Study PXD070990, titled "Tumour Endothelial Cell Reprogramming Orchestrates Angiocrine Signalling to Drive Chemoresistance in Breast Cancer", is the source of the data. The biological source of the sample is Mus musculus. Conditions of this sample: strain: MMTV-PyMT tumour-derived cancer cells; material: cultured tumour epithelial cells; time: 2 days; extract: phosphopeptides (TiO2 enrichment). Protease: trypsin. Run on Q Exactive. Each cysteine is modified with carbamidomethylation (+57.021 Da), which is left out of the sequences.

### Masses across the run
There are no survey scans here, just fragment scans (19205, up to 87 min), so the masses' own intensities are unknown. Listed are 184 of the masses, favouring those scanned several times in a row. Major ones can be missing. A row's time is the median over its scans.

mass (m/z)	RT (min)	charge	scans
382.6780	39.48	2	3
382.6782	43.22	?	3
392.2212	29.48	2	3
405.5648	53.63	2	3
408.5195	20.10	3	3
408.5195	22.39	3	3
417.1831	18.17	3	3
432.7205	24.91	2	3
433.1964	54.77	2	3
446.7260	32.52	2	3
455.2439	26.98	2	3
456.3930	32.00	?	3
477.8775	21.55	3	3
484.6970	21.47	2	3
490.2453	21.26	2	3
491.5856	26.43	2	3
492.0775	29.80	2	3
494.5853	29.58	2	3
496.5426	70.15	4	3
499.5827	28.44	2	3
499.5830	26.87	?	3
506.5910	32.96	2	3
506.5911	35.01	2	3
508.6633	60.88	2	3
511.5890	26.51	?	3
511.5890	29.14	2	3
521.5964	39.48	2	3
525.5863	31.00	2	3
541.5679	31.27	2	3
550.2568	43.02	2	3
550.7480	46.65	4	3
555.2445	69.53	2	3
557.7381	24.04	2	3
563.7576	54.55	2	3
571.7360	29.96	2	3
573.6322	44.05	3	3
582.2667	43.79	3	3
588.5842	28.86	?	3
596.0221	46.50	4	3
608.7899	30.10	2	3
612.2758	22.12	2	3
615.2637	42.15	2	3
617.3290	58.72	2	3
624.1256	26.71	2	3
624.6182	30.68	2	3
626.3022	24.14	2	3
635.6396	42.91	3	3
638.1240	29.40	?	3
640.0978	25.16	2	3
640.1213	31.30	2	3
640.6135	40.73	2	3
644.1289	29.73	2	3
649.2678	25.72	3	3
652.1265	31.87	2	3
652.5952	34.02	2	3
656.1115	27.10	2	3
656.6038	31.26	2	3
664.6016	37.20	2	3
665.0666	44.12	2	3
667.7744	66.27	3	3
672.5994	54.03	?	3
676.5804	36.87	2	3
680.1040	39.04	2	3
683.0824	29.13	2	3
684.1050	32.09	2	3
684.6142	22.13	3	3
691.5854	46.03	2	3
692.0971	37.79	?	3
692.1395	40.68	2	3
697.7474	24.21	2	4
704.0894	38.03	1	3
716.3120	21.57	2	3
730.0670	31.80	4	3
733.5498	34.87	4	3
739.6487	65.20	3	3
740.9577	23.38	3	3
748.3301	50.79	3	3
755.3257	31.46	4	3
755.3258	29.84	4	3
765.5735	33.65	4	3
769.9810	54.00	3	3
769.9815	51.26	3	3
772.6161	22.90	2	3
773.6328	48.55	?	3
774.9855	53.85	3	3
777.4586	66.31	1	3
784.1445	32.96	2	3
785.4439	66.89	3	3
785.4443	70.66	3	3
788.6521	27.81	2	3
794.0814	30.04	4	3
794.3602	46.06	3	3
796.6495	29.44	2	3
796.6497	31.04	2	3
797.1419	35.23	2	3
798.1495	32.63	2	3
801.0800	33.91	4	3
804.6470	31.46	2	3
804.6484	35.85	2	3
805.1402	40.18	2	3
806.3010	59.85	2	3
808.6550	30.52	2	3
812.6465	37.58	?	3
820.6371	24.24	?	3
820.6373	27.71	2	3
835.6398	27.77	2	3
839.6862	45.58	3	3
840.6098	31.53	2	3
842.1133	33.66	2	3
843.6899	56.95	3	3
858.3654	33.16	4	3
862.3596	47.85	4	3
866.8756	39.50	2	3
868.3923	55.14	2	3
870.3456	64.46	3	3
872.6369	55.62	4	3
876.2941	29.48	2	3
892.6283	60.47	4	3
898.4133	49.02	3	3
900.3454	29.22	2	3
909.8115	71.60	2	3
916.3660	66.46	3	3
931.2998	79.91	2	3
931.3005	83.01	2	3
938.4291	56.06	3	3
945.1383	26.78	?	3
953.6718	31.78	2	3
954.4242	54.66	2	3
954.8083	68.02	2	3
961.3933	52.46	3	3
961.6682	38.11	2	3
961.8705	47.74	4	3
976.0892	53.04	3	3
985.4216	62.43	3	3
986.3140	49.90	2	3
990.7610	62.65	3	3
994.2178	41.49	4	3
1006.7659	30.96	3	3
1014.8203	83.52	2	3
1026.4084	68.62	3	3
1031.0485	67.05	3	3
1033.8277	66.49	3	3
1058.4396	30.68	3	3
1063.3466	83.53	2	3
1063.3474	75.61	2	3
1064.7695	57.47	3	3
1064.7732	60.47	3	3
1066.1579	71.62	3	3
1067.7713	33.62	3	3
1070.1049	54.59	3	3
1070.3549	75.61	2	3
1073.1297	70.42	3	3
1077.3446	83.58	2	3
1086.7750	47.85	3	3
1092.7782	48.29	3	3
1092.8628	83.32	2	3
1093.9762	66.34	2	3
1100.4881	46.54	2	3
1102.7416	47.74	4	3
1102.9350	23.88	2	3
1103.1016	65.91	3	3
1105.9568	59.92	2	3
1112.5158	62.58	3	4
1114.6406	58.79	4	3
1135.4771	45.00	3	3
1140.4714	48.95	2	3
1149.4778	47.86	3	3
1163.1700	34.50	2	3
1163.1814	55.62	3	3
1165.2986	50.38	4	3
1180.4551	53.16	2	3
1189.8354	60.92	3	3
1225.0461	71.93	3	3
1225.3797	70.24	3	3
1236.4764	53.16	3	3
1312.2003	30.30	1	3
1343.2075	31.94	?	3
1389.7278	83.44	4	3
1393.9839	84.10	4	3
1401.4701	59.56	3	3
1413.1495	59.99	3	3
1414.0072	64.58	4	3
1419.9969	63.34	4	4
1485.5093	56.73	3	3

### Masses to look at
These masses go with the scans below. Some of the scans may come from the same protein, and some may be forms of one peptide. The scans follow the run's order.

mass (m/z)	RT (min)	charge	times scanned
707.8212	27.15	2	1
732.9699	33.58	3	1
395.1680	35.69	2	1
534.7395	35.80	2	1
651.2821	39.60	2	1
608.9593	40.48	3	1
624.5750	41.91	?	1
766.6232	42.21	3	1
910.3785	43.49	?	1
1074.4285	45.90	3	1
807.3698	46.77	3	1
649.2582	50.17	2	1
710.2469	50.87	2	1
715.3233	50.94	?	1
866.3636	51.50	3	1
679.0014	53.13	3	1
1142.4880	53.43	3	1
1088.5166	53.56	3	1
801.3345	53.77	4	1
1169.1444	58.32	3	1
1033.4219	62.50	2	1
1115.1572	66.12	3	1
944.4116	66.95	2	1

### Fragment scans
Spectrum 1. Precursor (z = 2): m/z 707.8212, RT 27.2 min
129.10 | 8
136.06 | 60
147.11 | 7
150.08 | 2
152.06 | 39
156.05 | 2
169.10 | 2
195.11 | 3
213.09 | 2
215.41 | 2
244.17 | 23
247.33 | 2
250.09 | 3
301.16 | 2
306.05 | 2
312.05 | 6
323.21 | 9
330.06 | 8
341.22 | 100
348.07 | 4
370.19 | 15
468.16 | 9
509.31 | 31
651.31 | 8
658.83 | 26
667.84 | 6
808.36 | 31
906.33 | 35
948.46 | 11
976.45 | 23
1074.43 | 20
Peak labels:
y1: 147.11
y2: 244.17
y3: 341.22
y5: 509.31
b3: 301.16
b4: 468.16
b8: 906.33
b10: 1074.43
y1-H2O: 129.10
y3-H2O: 323.21
b4-H3PO4: 370.19
b8-H3PO4: 808.36
b10-H3PO4: 976.45
precursor-H3PO4^2: 658.83
internal-PA: 169.10
internal-PP: 195.11
internal-PD: 213.09
Interpretation: SGRS(ph)PEPDPAPPK (confidence 98%)

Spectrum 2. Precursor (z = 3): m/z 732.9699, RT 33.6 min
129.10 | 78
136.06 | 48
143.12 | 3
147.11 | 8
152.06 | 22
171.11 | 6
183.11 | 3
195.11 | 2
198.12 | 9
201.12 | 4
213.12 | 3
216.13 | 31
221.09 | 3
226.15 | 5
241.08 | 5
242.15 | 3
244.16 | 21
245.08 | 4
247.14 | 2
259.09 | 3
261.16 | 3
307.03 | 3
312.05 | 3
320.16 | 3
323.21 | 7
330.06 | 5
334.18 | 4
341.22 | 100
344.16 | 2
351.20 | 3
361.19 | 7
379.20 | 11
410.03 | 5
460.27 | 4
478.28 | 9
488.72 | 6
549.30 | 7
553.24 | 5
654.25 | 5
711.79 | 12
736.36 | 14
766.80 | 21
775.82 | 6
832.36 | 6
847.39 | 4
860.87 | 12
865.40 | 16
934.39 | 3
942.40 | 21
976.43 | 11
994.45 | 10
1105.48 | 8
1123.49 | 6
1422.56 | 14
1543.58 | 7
Peak labels:
y1: 147.11
y2: 244.16
y3: 341.22
y3^2: 171.11
y4: 478.28
y6: 736.36
y7: 865.40
y8: 994.45
y9: 1123.49
b2: 216.13
b3: 379.20
b5: 549.30
y1-H2O: 129.10
y2-H2O: 226.15
y3-H2O: 323.21
y4-H2O: 460.27
y7-H2O: 847.39
y12-H3PO4: 1422.56
y12-H3PO4^2: 711.79
y13-H3PO4^2: 775.82
y14-H3PO4^2: 832.36
y15-H3PO4^2: 860.87
y16-H3PO4^2: 942.40
b2-H2O: 198.12
b3-H2O: 361.19
b9-H3PO4: 976.43
b9-H3PO4^2: 488.72
b10-H3PO4: 1105.48
b10-H3PO4^2: 553.24
a3: 351.20
internal-PP: 195.11
internal-YG: 221.09
internal-EE-H2O: 241.08
internal-LQ: 242.15
internal-DE: 245.08
internal-EE: 259.09
internal-YGL: 334.18
Interpretation: SKYGLQDS(ph)DEEEEEHPPK (confidence 99%)

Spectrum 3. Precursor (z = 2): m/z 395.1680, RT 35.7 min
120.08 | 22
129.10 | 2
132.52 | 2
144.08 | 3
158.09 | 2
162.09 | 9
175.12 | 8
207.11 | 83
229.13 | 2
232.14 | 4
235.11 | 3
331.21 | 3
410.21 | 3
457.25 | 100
Peak labels:
y1: 175.12
y2: 232.14
y3: 331.21
b2: 235.11
y1-NH3: 158.09
y5-H3PO4: 457.25
y5-H3PO4^2: 229.13
a2: 207.11
imm. F: 120.08
Interpretation: SFGS(ph)VGR (confidence 95%)

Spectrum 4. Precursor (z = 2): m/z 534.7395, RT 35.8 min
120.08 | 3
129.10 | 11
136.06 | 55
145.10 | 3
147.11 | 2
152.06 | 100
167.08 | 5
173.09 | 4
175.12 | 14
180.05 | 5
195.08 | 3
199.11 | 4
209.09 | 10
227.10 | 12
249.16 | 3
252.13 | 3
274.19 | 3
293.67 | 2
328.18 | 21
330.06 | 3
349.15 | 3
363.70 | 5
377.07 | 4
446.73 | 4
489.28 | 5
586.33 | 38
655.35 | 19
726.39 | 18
Peak labels:
y1: 175.12
y2: 274.19
y4: 489.28
y5: 586.33
y5^2: 293.67
y6-H3PO4: 655.35
y6-H3PO4^2: 328.18
y7-H3PO4: 726.39
y7-H3PO4^2: 363.70
b2-H2O: 227.10
Interpretation: (ac)-TTAS(ph)PSQVR (confidence 99%)

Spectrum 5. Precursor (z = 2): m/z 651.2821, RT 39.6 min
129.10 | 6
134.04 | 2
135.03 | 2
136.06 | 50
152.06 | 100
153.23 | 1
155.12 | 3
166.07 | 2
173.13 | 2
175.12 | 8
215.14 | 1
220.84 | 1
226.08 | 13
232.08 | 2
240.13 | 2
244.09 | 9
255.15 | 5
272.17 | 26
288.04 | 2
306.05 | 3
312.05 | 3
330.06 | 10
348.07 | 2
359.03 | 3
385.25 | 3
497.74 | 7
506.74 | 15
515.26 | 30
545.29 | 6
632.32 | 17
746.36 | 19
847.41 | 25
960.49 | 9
Peak labels:
y1: 175.12
y2: 272.17
y3: 385.25
y4: 545.29
y5: 632.32
y6: 746.36
y7: 847.41
y8: 960.49
y2-NH3: 255.15
y9-H3PO4^2: 515.26
b3-H3PO4: 244.09
internal-LT: 215.14
Interpretation: SSS(ph)LTNSCIPR (confidence 75%) / SS(ph)SLTNSCIPR (confidence 10%) / S(ph)SSLTNSCIPR (confidence 10%)
The peaks do not settle the modification site.

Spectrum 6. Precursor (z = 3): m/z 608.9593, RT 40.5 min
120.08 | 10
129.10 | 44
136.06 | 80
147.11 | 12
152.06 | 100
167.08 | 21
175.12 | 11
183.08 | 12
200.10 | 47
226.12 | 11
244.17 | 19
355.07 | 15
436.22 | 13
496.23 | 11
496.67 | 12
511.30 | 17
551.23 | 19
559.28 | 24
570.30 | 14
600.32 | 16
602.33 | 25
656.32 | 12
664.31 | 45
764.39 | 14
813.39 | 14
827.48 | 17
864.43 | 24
Peak labels:
y1: 175.12
y6: 602.33
y8: 827.48
y15^2: 813.39
b2: 200.10
y15-H3PO4^2: 764.39
b2-NH3: 183.08
imm. F: 120.08
Interpretation: AQLFENAGS(ph)PKPVSSGR (confidence 90%)

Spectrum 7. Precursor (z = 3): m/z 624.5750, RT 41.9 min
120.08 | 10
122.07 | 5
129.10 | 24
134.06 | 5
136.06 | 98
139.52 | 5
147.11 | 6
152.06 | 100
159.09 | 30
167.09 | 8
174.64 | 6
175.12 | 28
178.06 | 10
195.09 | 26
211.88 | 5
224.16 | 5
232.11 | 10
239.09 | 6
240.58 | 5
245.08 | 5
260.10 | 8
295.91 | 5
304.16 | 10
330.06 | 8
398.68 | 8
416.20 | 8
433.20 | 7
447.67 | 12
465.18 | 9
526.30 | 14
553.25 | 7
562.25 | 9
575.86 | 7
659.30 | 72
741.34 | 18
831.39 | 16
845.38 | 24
Peak labels:
y1: 175.12
y2: 304.16
y3: 433.20
y4: 562.25
y5: 659.30
y6: 845.38
b2: 195.09
b9-H3PO4^2: 465.18
a2: 167.09
imm. W: 159.09
Interpretation: GHGS(ph)RGS(ph)LDWPEEER (confidence 99%)

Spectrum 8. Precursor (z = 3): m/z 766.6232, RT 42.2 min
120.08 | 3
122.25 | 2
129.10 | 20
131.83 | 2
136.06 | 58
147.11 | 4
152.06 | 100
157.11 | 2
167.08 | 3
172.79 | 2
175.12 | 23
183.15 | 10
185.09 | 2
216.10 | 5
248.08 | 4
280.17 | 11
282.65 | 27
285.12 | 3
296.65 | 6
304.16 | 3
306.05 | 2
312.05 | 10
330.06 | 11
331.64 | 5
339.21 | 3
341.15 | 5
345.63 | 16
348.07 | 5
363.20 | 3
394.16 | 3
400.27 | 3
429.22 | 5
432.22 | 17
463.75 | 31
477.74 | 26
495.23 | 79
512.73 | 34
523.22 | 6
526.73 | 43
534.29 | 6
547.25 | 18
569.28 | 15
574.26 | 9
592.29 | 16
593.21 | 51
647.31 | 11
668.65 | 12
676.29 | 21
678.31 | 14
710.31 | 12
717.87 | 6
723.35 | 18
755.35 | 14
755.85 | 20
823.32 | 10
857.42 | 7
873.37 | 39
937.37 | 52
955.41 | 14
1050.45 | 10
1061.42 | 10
Peak labels:
y1: 175.12
y2: 304.16
y3: 432.22
y4: 547.25
y5: 676.29
y6: 823.32
y7: 937.37
y8: 1050.45
y9^2: 574.26
y1-H2O: 157.11
y7-CH4SO: 873.37
y13-H3PO4^2: 755.35
b3-H3PO4: 341.15
b5-H3PO4: 593.21
b6-H3PO4^2: 345.63
b7-H3PO4^2: 394.16
y13-H3PO4^2 13C: 755.85
Interpretation: S(ph)RDAT(ph)PPVS(ph)PINM(ox)EDQER (confidence 95%)

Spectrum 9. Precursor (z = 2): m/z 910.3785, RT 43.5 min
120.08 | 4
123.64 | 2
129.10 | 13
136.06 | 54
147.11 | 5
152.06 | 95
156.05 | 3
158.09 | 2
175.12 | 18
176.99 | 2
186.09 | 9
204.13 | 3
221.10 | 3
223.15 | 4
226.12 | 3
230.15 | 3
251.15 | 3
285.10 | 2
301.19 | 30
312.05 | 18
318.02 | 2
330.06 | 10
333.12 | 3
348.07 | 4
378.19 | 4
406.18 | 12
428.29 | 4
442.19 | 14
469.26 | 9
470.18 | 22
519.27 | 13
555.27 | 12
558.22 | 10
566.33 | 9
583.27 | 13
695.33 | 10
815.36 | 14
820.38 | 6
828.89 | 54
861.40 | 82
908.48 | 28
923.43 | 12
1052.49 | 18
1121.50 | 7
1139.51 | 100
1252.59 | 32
Peak labels:
y1: 175.12
y3: 469.26
b2: 186.09
b3: 333.12
b4: 470.18
b5: 583.27
y7-H3PO4: 923.43
y8-H3PO4: 1052.49
y9-H3PO4: 1139.51
y10-H3PO4: 1252.59
y11-H3PO4^2: 695.33
b4-CH4SO: 406.18
b5-CH4SO: 519.27
a2: 158.09
a4: 442.19
a5: 555.27
internal-HI-CO: 223.15
internal-HI: 251.15
internal-M(ox)H: 285.10
imm. F: 120.08
Interpretation: ANM(ox)HISES(ph)QQEFFR (confidence 95%)

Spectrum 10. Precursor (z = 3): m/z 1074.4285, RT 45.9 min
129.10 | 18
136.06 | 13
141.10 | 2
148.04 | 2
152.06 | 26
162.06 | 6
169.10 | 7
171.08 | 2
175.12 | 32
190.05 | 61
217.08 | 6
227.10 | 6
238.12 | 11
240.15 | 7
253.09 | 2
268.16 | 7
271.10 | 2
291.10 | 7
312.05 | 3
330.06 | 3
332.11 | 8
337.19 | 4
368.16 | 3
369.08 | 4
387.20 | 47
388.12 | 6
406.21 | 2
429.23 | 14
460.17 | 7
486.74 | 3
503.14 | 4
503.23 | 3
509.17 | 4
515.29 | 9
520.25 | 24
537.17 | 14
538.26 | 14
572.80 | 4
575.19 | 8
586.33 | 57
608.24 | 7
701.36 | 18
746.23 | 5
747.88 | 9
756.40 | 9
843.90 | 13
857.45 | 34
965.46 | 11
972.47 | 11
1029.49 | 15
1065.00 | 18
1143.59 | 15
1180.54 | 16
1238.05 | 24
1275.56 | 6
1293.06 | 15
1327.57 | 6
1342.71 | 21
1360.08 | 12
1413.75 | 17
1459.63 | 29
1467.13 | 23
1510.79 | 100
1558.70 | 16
Peak labels:
y1: 175.12
y3: 387.20
y4: 515.29
y5: 586.33
y6: 701.36
y8: 857.45
y8^2: 429.23
y9: 972.47
y9^2: 486.74
b1: 190.05
b2: 291.10
y14-H3PO4: 1459.63
y15-H3PO4: 1558.70
y16-H3PO4^2: 843.90
y19-H3PO4^2: 1029.49
y20-H3PO4^2: 1065.00
y22-H3PO4^2: 1180.54
y23-H3PO4^2: 1238.05
b2-CH4SO: 227.10
b3-H2O: 388.12
b4-H2O: 503.14
b6-H2O: 746.23
a1: 162.06
internal-TD: 217.08
internal-TDD: 332.11
internal-TDDQ: 460.17
Interpretation: (ac)-M(ox)TDDQDCAAELEKVDS(ph)SSEDGVDAKPDR (confidence 80%) / (ac)-M(ox)TDDQDCAAELEKVDSSS(ph)EDGVDAKPDR (confidence 10%) / (ac)-M(ox)TDDQDCAAELEKVDSS(ph)SEDGVDAKPDR (confidence 5%)
The peaks do not settle the modification site.

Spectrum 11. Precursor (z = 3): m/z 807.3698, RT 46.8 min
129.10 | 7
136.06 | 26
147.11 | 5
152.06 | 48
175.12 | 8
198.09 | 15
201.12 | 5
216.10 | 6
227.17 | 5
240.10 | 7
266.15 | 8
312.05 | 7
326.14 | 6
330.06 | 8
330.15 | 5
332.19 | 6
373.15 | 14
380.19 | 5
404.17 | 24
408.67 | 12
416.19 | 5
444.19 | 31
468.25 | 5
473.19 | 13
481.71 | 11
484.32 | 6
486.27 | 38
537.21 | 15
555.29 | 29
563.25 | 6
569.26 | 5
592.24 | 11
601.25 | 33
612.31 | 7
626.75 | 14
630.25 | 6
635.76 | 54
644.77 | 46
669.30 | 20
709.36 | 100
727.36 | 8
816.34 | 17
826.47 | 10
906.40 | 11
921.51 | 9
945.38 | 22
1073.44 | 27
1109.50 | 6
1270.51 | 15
Peak labels:
y1: 147.11
y3: 332.19
y5: 486.27
y8^2: 404.17
y9: 906.40
b4: 373.15
b5: 444.19
b7: 669.30
b8: 816.34
b9: 945.38
b10: 1073.44
y6-H3PO4: 555.29
y7-H3PO4: 612.31
y8-H3PO4: 709.36
y10-H3PO4: 921.51
b5-CH4SO: 380.19
b12-H2O: 1270.51
a5: 416.19
internal-QS-H2O: 198.09
internal-SL: 201.12
internal-QS: 216.10
internal-LL: 227.17
internal-PQM(ox)EQ: 630.25
Interpretation: APGM(ox)APQM(ox)EQQSLLVPGS(ph)PGGQK (confidence 98%)

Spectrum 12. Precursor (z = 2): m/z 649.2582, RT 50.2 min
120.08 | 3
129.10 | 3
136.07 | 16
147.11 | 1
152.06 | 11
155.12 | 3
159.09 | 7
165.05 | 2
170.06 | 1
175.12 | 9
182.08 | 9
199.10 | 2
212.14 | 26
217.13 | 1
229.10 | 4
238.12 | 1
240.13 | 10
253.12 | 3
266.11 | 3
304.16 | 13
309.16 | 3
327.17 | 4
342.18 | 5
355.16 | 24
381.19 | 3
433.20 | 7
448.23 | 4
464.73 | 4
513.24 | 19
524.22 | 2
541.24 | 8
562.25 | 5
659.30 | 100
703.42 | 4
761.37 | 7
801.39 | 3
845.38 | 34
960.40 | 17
Compared with scan 7, this peptide measures about 574.20 Da lighter. Recurring here: scan 7's y1, y2, y3, y4, y5 and y6.
Peak labels:
y1: 175.12
y2: 304.16
y3: 433.20
y4: 562.25
y5: 659.30
y6: 845.38
y7: 960.40
b3-H3PO4: 240.13
b4-H3PO4: 355.16
b5-H3PO4: 541.24
imm. W: 159.09
Interpretation: GS(ph)LDWPEEER (confidence 99%)

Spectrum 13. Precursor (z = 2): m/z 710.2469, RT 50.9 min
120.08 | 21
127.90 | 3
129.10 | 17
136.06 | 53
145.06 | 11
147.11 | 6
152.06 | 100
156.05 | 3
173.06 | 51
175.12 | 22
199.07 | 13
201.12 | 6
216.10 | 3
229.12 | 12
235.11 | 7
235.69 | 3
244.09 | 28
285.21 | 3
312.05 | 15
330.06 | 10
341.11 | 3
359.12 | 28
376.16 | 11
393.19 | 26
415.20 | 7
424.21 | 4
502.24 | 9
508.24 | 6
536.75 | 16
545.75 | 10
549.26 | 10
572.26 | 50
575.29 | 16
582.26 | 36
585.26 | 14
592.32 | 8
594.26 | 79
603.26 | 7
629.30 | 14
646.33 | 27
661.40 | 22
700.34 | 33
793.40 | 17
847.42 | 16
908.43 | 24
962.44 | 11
Peak labels: no ion series assigned
Interpretation: no confident match

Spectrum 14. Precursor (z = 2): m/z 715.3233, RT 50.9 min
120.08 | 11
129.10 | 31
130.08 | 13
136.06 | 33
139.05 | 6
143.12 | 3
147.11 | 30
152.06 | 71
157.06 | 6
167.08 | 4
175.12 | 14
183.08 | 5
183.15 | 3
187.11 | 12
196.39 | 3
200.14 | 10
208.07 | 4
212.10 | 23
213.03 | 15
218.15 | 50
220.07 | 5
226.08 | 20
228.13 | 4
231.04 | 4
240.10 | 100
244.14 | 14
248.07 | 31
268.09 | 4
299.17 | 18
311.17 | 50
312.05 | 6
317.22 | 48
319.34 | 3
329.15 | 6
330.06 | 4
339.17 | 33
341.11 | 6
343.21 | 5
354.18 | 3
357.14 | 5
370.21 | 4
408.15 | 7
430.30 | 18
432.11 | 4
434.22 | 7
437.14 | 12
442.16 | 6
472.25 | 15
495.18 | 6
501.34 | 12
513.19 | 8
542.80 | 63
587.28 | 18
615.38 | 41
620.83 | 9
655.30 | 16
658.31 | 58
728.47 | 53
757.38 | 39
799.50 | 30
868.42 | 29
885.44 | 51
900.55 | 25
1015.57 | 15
Peak labels:
y1: 147.11
y2: 218.15
y3: 317.22
y4: 430.30
y5: 501.34
y6: 615.38
y7: 728.47
y8: 799.50
y9: 900.55
y10: 1015.57
b2: 248.07
y1-H2O: 129.10
y1-NH3: 130.08
y2-H2O: 200.14
y11-H3PO4^2: 542.80
b4-H3PO4: 432.11
a2: 220.07
internal-ALN: 299.17
internal-ALNA: 370.21
Interpretation: SCS(ph)DTALNAIVAK (confidence 99%)

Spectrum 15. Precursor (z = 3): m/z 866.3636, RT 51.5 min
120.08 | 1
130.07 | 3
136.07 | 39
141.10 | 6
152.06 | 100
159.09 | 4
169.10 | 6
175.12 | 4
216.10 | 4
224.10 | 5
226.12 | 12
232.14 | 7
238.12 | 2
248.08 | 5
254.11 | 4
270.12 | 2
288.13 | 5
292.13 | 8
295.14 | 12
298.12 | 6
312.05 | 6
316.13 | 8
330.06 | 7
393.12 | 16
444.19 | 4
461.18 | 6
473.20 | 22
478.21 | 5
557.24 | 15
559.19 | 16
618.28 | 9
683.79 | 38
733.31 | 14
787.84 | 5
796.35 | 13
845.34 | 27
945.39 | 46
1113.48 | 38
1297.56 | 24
Peak labels:
y1: 175.12
y2: 232.14
y5: 618.28
y6: 733.31
y8: 945.39
y8^2: 473.20
y10: 1113.48
y10^2: 557.24
y12: 1297.56
y15^2: 845.34
b2: 316.13
y13-H3PO4^2: 683.79
y15-H3PO4^2: 796.35
b2-H2O: 298.12
b3-H2O: 461.18
a2: 288.13
internal-PA-CO: 141.10
internal-PA: 169.10
internal-QS: 216.10
internal-PQ: 226.12
internal-YQ: 292.13
internal-PQS(ph): 393.12
internal-WYQ: 478.21
imm. W: 159.09
Interpretation: EWYQSTIPQS(ph)PSPAPDDQEEGR (confidence 85%)

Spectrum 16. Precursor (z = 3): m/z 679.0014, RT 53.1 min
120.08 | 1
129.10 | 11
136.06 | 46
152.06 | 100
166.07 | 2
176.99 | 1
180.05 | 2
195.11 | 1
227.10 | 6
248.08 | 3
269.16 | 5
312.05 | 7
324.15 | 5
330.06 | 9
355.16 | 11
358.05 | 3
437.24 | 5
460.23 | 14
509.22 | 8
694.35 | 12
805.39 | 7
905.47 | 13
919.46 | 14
Peak labels:
y2: 269.16
y8^2: 509.22
b8: 905.47
y6-H3PO4: 694.35
y8-H3PO4: 919.46
y8-H3PO4^2: 460.23
b4-NH3: 437.24
internal-PPE: 324.15
internal-PEQ: 355.16
Interpretation: KVPEQPPELPQLDS(ph)QHL (confidence 90%)

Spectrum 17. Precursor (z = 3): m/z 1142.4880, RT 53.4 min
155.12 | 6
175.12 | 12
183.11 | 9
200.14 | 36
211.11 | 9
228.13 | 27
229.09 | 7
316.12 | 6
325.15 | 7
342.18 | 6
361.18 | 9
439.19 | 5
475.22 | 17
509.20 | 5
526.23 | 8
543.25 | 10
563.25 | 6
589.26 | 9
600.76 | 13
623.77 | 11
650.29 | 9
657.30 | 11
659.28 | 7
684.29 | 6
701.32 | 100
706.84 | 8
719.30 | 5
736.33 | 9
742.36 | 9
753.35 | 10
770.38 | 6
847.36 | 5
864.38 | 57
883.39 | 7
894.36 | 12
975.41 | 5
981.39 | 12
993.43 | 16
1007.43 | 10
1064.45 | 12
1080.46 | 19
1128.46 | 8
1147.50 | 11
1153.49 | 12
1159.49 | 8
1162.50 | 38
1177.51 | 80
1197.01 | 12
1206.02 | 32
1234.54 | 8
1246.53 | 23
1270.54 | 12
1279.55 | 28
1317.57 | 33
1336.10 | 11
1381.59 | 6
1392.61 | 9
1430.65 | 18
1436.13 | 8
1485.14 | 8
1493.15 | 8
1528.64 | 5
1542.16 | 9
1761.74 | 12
Peak labels:
y1: 175.12
y3: 361.18
y4: 475.22
y6: 701.32
y7: 864.38
y8: 993.43
y9: 1080.46
y10: 1177.51
y10^2: 589.26
b2: 228.13
b3: 342.18
b5: 543.25
b7: 770.38
y6-NH3: 684.29
y7-NH3: 847.36
y8-H2O: 975.41
y10-H2O: 1159.49
y11-H3PO4: 1246.53
y11-H3PO4^2: 623.77
y12-H3PO4: 1317.57
y12-H3PO4^2: 659.28
y13-H3PO4: 1430.65
y16-H3PO4: 1761.74
y19-H3PO4^2: 1064.45
y21-H3PO4^2: 1162.50
y22-H3PO4^2: 1206.02
y23-H3PO4^2: 1279.55
y24-H3PO4^2: 1336.10
b2-NH3: 211.11
b3-NH3: 325.15
b4-NH3: 439.19
b5-NH3: 526.23
b7-NH3: 753.35
b16-NH3^2: 883.39
a2: 200.14
internal-NN: 229.09
internal-NNS: 316.12
internal-PVNHD: 563.25
internal-PVNHDS: 650.29
Interpretation: NLNNSNLFSPVNHDSEDLAS(ph)PSEYPENGER (confidence 99%)

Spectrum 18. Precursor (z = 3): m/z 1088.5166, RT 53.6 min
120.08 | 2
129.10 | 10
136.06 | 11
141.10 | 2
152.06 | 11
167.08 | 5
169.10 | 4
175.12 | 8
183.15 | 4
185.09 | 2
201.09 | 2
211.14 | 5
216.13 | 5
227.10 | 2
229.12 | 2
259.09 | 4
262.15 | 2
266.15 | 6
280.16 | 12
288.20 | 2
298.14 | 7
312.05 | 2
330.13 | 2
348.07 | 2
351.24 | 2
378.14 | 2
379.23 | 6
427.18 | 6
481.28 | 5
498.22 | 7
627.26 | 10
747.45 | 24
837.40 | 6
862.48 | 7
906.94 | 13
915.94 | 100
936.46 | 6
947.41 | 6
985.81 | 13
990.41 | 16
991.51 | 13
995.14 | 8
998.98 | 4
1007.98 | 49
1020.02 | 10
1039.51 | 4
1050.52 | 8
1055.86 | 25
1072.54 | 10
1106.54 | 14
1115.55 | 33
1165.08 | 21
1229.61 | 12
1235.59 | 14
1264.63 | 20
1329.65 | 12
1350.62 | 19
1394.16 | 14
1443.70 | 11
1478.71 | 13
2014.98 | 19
Peak labels:
y1: 175.12
y2: 288.20
y6: 747.45
y7: 862.48
y8: 991.51
y9: 1106.54
y10: 1235.59
y11: 1350.62
y12: 1478.71
y16^2: 915.94
y18: 2014.98
y18^2: 1007.98
y20^2: 1115.55
y21^2: 1165.08
y22^2: 1229.61
y24^2: 1329.65
y25^2: 1394.16
y26^2: 1443.70
b2: 211.14
b3: 378.14
y16-H2O^2: 906.94
y18-H2O^2: 998.98
b3-H3PO4: 280.16
b4-H3PO4: 379.23
b8-H3PO4: 837.40
b9-H3PO4: 936.46
a2: 183.15
precursor-H3PO4^3: 1055.86
internal-PA-CO: 141.10
internal-PS-H2O: 167.08
internal-PA: 169.10
internal-PS: 185.09
internal-EA: 201.09
internal-SK: 216.13
internal-VE: 229.12
internal-EE: 259.09
internal-PPA: 266.15
internal-EEA: 330.13
internal-PPASK: 481.28
imm. F: 120.08
Interpretation: LPS(ph)VEEAEVSKPSPPASKDEDEDFQAILR (confidence 99%)

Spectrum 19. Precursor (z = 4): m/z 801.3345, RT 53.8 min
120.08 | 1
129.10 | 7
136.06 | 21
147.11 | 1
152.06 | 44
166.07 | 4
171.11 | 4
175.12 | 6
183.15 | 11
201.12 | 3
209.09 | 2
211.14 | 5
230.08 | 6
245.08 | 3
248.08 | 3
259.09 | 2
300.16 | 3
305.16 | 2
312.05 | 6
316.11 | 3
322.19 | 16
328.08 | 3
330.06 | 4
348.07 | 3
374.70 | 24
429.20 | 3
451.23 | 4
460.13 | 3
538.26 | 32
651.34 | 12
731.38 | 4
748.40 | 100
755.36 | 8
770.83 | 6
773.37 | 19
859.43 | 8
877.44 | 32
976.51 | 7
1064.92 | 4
Peak labels:
y1: 175.12
y2: 322.19
y3: 451.23
y4: 538.26
y5: 651.34
y6: 748.40
y6^2: 374.70
y7: 877.44
y8: 976.51
b2: 171.11
b3: 300.16
b4: 429.20
b7: 773.37
y2-NH3: 305.16
y6-NH3: 731.38
y7-H2O: 859.43
b7-H2O: 755.36
b14-H3PO4^2: 770.83
b19-H3PO4^2: 1064.92
internal-PL-CO: 183.15
internal-IS: 201.12
internal-PL: 211.14
internal-DN: 230.08
internal-DE: 245.08
internal-EE: 259.09
internal-GEE: 316.11
internal-DNDD: 460.13
imm. F: 120.08
Interpretation: LGEESKEPLS(ph)DEDEEDNDDVEPISEFR (confidence 95%) / LGEES(ph)KEPLSDEDEEDNDDVEPISEFR (confidence 5%)
The peaks do not settle the modification site.

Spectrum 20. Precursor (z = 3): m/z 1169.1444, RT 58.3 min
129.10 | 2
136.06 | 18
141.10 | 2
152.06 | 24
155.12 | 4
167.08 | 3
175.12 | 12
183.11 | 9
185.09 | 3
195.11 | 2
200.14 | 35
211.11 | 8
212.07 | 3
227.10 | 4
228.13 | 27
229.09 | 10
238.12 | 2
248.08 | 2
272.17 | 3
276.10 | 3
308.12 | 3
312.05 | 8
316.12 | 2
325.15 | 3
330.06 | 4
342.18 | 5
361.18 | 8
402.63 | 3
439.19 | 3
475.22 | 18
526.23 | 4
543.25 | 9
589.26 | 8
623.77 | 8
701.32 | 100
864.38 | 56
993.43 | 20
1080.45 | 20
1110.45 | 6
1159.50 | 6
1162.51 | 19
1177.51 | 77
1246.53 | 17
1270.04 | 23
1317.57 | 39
Against scan 17, this peptide measures about 79.97 Da heavier. Recurring here: that scan's y3, y4, y6, y7, y8, y9, y10 and y10^2.
Peak labels:
y1: 175.12
y3: 361.18
y4: 475.22
y4^2: 238.12
y6: 701.32
y7: 864.38
y8: 993.43
y9: 1080.45
y10: 1177.51
y10^2: 589.26
b2: 228.13
b3: 342.18
b5: 543.25
y10-H2O: 1159.50
y11-H3PO4: 1246.53
y11-H3PO4^2: 623.77
y12-H3PO4: 1317.57
y21-H3PO4^2: 1162.51
b2-NH3: 211.11
b3-NH3: 325.15
b4-NH3: 439.19
b5-NH3: 526.23
a2: 200.14
internal-PS-H2O: 167.08
internal-PS: 185.09
internal-PE: 227.10
internal-NN: 229.09
internal-NNS: 316.12
Interpretation: NLNNSNLFS(ph)PVNHDSEDLAS(ph)PSEYPENGER (confidence 85%)

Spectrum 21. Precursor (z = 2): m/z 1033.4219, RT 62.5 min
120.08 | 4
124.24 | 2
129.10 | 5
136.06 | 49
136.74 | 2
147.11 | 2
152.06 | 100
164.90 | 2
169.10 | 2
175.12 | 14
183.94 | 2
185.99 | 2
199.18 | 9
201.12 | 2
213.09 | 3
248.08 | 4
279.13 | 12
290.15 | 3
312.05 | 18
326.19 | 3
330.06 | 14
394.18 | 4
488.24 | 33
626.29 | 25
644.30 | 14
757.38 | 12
Peak labels:
y1: 175.12
y2: 290.15
y4: 488.24
b3: 394.18
y6-H3PO4: 644.30
y7-H3PO4: 757.38
a2: 199.18
Interpretation: LLS(ph)SSDDDANILSS(ph)PTDR (confidence 50%) / LLSS(ph)SDDDANILSS(ph)PTDR (confidence 15%) / LLSSS(ph)DDDANILSS(ph)PTDR (confidence 15%) / LLS(ph)SSDDDANILS(ph)SPTDR (confidence 5%)
The peaks do not settle the modification site.

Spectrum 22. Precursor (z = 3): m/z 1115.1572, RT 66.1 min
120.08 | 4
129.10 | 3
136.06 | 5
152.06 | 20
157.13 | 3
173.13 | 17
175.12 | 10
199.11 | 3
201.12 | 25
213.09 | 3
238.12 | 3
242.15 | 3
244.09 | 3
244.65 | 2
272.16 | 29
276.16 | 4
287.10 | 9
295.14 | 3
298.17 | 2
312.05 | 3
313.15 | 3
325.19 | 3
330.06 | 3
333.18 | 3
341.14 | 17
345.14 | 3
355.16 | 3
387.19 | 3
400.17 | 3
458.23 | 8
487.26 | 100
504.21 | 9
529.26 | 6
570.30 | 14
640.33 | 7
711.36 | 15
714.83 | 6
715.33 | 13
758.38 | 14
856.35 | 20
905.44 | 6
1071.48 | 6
Peak labels:
y1: 175.12
y2: 276.16
y3: 333.18
y5: 487.26
y8: 856.35
y14^2: 714.83
b2: 201.12
b3: 272.16
y6-H3PO4: 570.30
y8-H3PO4: 758.38
y9-H3PO4: 905.44
b7-H3PO4: 640.33
b8-H3PO4: 711.36
a2: 173.13
internal-TP: 199.11
internal-QL: 242.15
internal-QD: 244.09
internal-TPGG: 313.15
internal-PQD: 341.14
imm. F: 120.08
Interpretation: TVAIS(ph)DAAQLPQDYCTTPGGTLFSTT(ph)PGGTR (confidence 75%) / TVAIS(ph)DAAQLPQDYCTTPGGTLFS(ph)TTPGGTR (confidence 5%)
The peaks do not settle the modification site.

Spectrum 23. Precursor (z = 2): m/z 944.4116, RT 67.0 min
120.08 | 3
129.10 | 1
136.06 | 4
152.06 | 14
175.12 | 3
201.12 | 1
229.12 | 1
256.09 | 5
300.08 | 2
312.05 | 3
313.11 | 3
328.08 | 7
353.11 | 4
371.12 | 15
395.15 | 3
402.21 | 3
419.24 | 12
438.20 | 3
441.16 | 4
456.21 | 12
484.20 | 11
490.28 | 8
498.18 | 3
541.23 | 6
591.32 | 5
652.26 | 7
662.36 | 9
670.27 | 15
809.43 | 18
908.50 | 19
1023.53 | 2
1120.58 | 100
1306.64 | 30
Peak labels:
y1: 175.12
y3: 419.24
y4: 490.28
y5: 591.32
y6: 662.36
y7: 809.43
y8: 908.50
y9: 1023.53
y10: 1120.58
y12: 1306.64
y3-NH3: 402.21
b3-H3PO4: 256.09
b4-H3PO4: 371.12
b5-H3PO4: 484.20
b6-H3PO4: 541.23
b7-H3PO4: 670.27
internal-DL-CO: 201.12
internal-DL: 229.12
imm. F: 120.08
Interpretation: AS(ph)DDLGEPDVFATAPFR (confidence 99%)

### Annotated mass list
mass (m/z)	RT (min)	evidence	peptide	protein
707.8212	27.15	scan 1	SGRS(ph)PEPDPAPPK	Cep170b
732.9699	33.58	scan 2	SKYGLQDS(ph)DEEEEEHPPK	Nup98
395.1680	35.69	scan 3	SFGS(ph)VGR	Cep170b
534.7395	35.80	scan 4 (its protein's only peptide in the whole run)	(ac)-TTAS(ph)PSQVR	Fth1 (rests on one peptide)
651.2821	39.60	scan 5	SSS(ph)LTNSCIPR (site uncertain)	Pde4d
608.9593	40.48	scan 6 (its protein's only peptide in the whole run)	AQLFENAGS(ph)PKPVSSGR	Arhgap42 (rests on one peptide)
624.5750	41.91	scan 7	GHGS(ph)RGS(ph)LDWPEEER	Cep170b
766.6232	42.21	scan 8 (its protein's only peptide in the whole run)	S(ph)RDAT(ph)PPVS(ph)PINM(ox)EDQER	Junb (rests on one peptide)
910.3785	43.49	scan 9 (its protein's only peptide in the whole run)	ANM(ox)HISES(ph)QQEFFR	Uncharacterized protein C1orf21 homolog (Q8K207) (rests on one peptide)
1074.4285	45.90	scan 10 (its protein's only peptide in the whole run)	(ac)-M(ox)TDDQDCAAELEKVDS(ph)SSEDGVDAKPDR (site uncertain)	Casp7 (rests on one peptide)
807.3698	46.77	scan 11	APGM(ox)APQM(ox)EQQSLLVPGS(ph)PGGQK	Cep170b
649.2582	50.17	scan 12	GS(ph)LDWPEEER	Cep170b
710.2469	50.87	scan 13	unlabelled	-
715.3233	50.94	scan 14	SCS(ph)DTALNAIVAK	Cdr2l
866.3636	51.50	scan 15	EWYQSTIPQS(ph)PSPAPDDQEEGR	Pde4d
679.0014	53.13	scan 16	KVPEQPPELPQLDS(ph)QHL	Nucb1
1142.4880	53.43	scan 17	NLNNSNLFSPVNHDSEDLAS(ph)PSEYPENGER	Nup98
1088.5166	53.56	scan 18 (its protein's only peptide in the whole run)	LPS(ph)VEEAEVSKPSPPASKDEDEDFQAILR	Lad1 (rests on one peptide)
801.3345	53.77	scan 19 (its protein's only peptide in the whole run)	LGEESKEPLS(ph)DEDEEDNDDVEPISEFR (site uncertain)	Clns1a (rests on one peptide)
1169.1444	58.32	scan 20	NLNNSNLFS(ph)PVNHDSEDLAS(ph)PSEYPENGER	Nup98
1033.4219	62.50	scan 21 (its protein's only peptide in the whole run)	LLS(ph)SSDDDANILSS(ph)PTDR (site uncertain)	Med24 (rests on one peptide)
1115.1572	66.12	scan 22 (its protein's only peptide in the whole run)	TVAIS(ph)DAAQLPQDYCTTPGGTLFSTT(ph)PGGTR (uncertain)	Eif4ebp2, if the peptide is right (rests on one peptide)
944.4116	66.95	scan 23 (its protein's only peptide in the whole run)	AS(ph)DDLGEPDVFATAPFR	Aak1 (rests on one peptide)

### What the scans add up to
- Scans 1, 3, 7, 11 and 12: 5 peptides of Centrosomal protein of 170 kDa protein B (Cep170b, Q80U49). These scans cover residues 487-493, 636-658, 840-852 and 1026-1040 of its 1574 residues.
- Scans 2, 17 and 20: 2 peptides of Nuclear pore complex protein Nup98-Nup96 (Nup98, Q6PFD9). These scans cover residues 604-633 and 881-898 of its 1816 residues.
- Scans 5 and 15: 2 peptides of Phosphodiesterase (Pde4d, F6QFD1). These scans cover residues 319-329 and 652-673 of its 754 residues.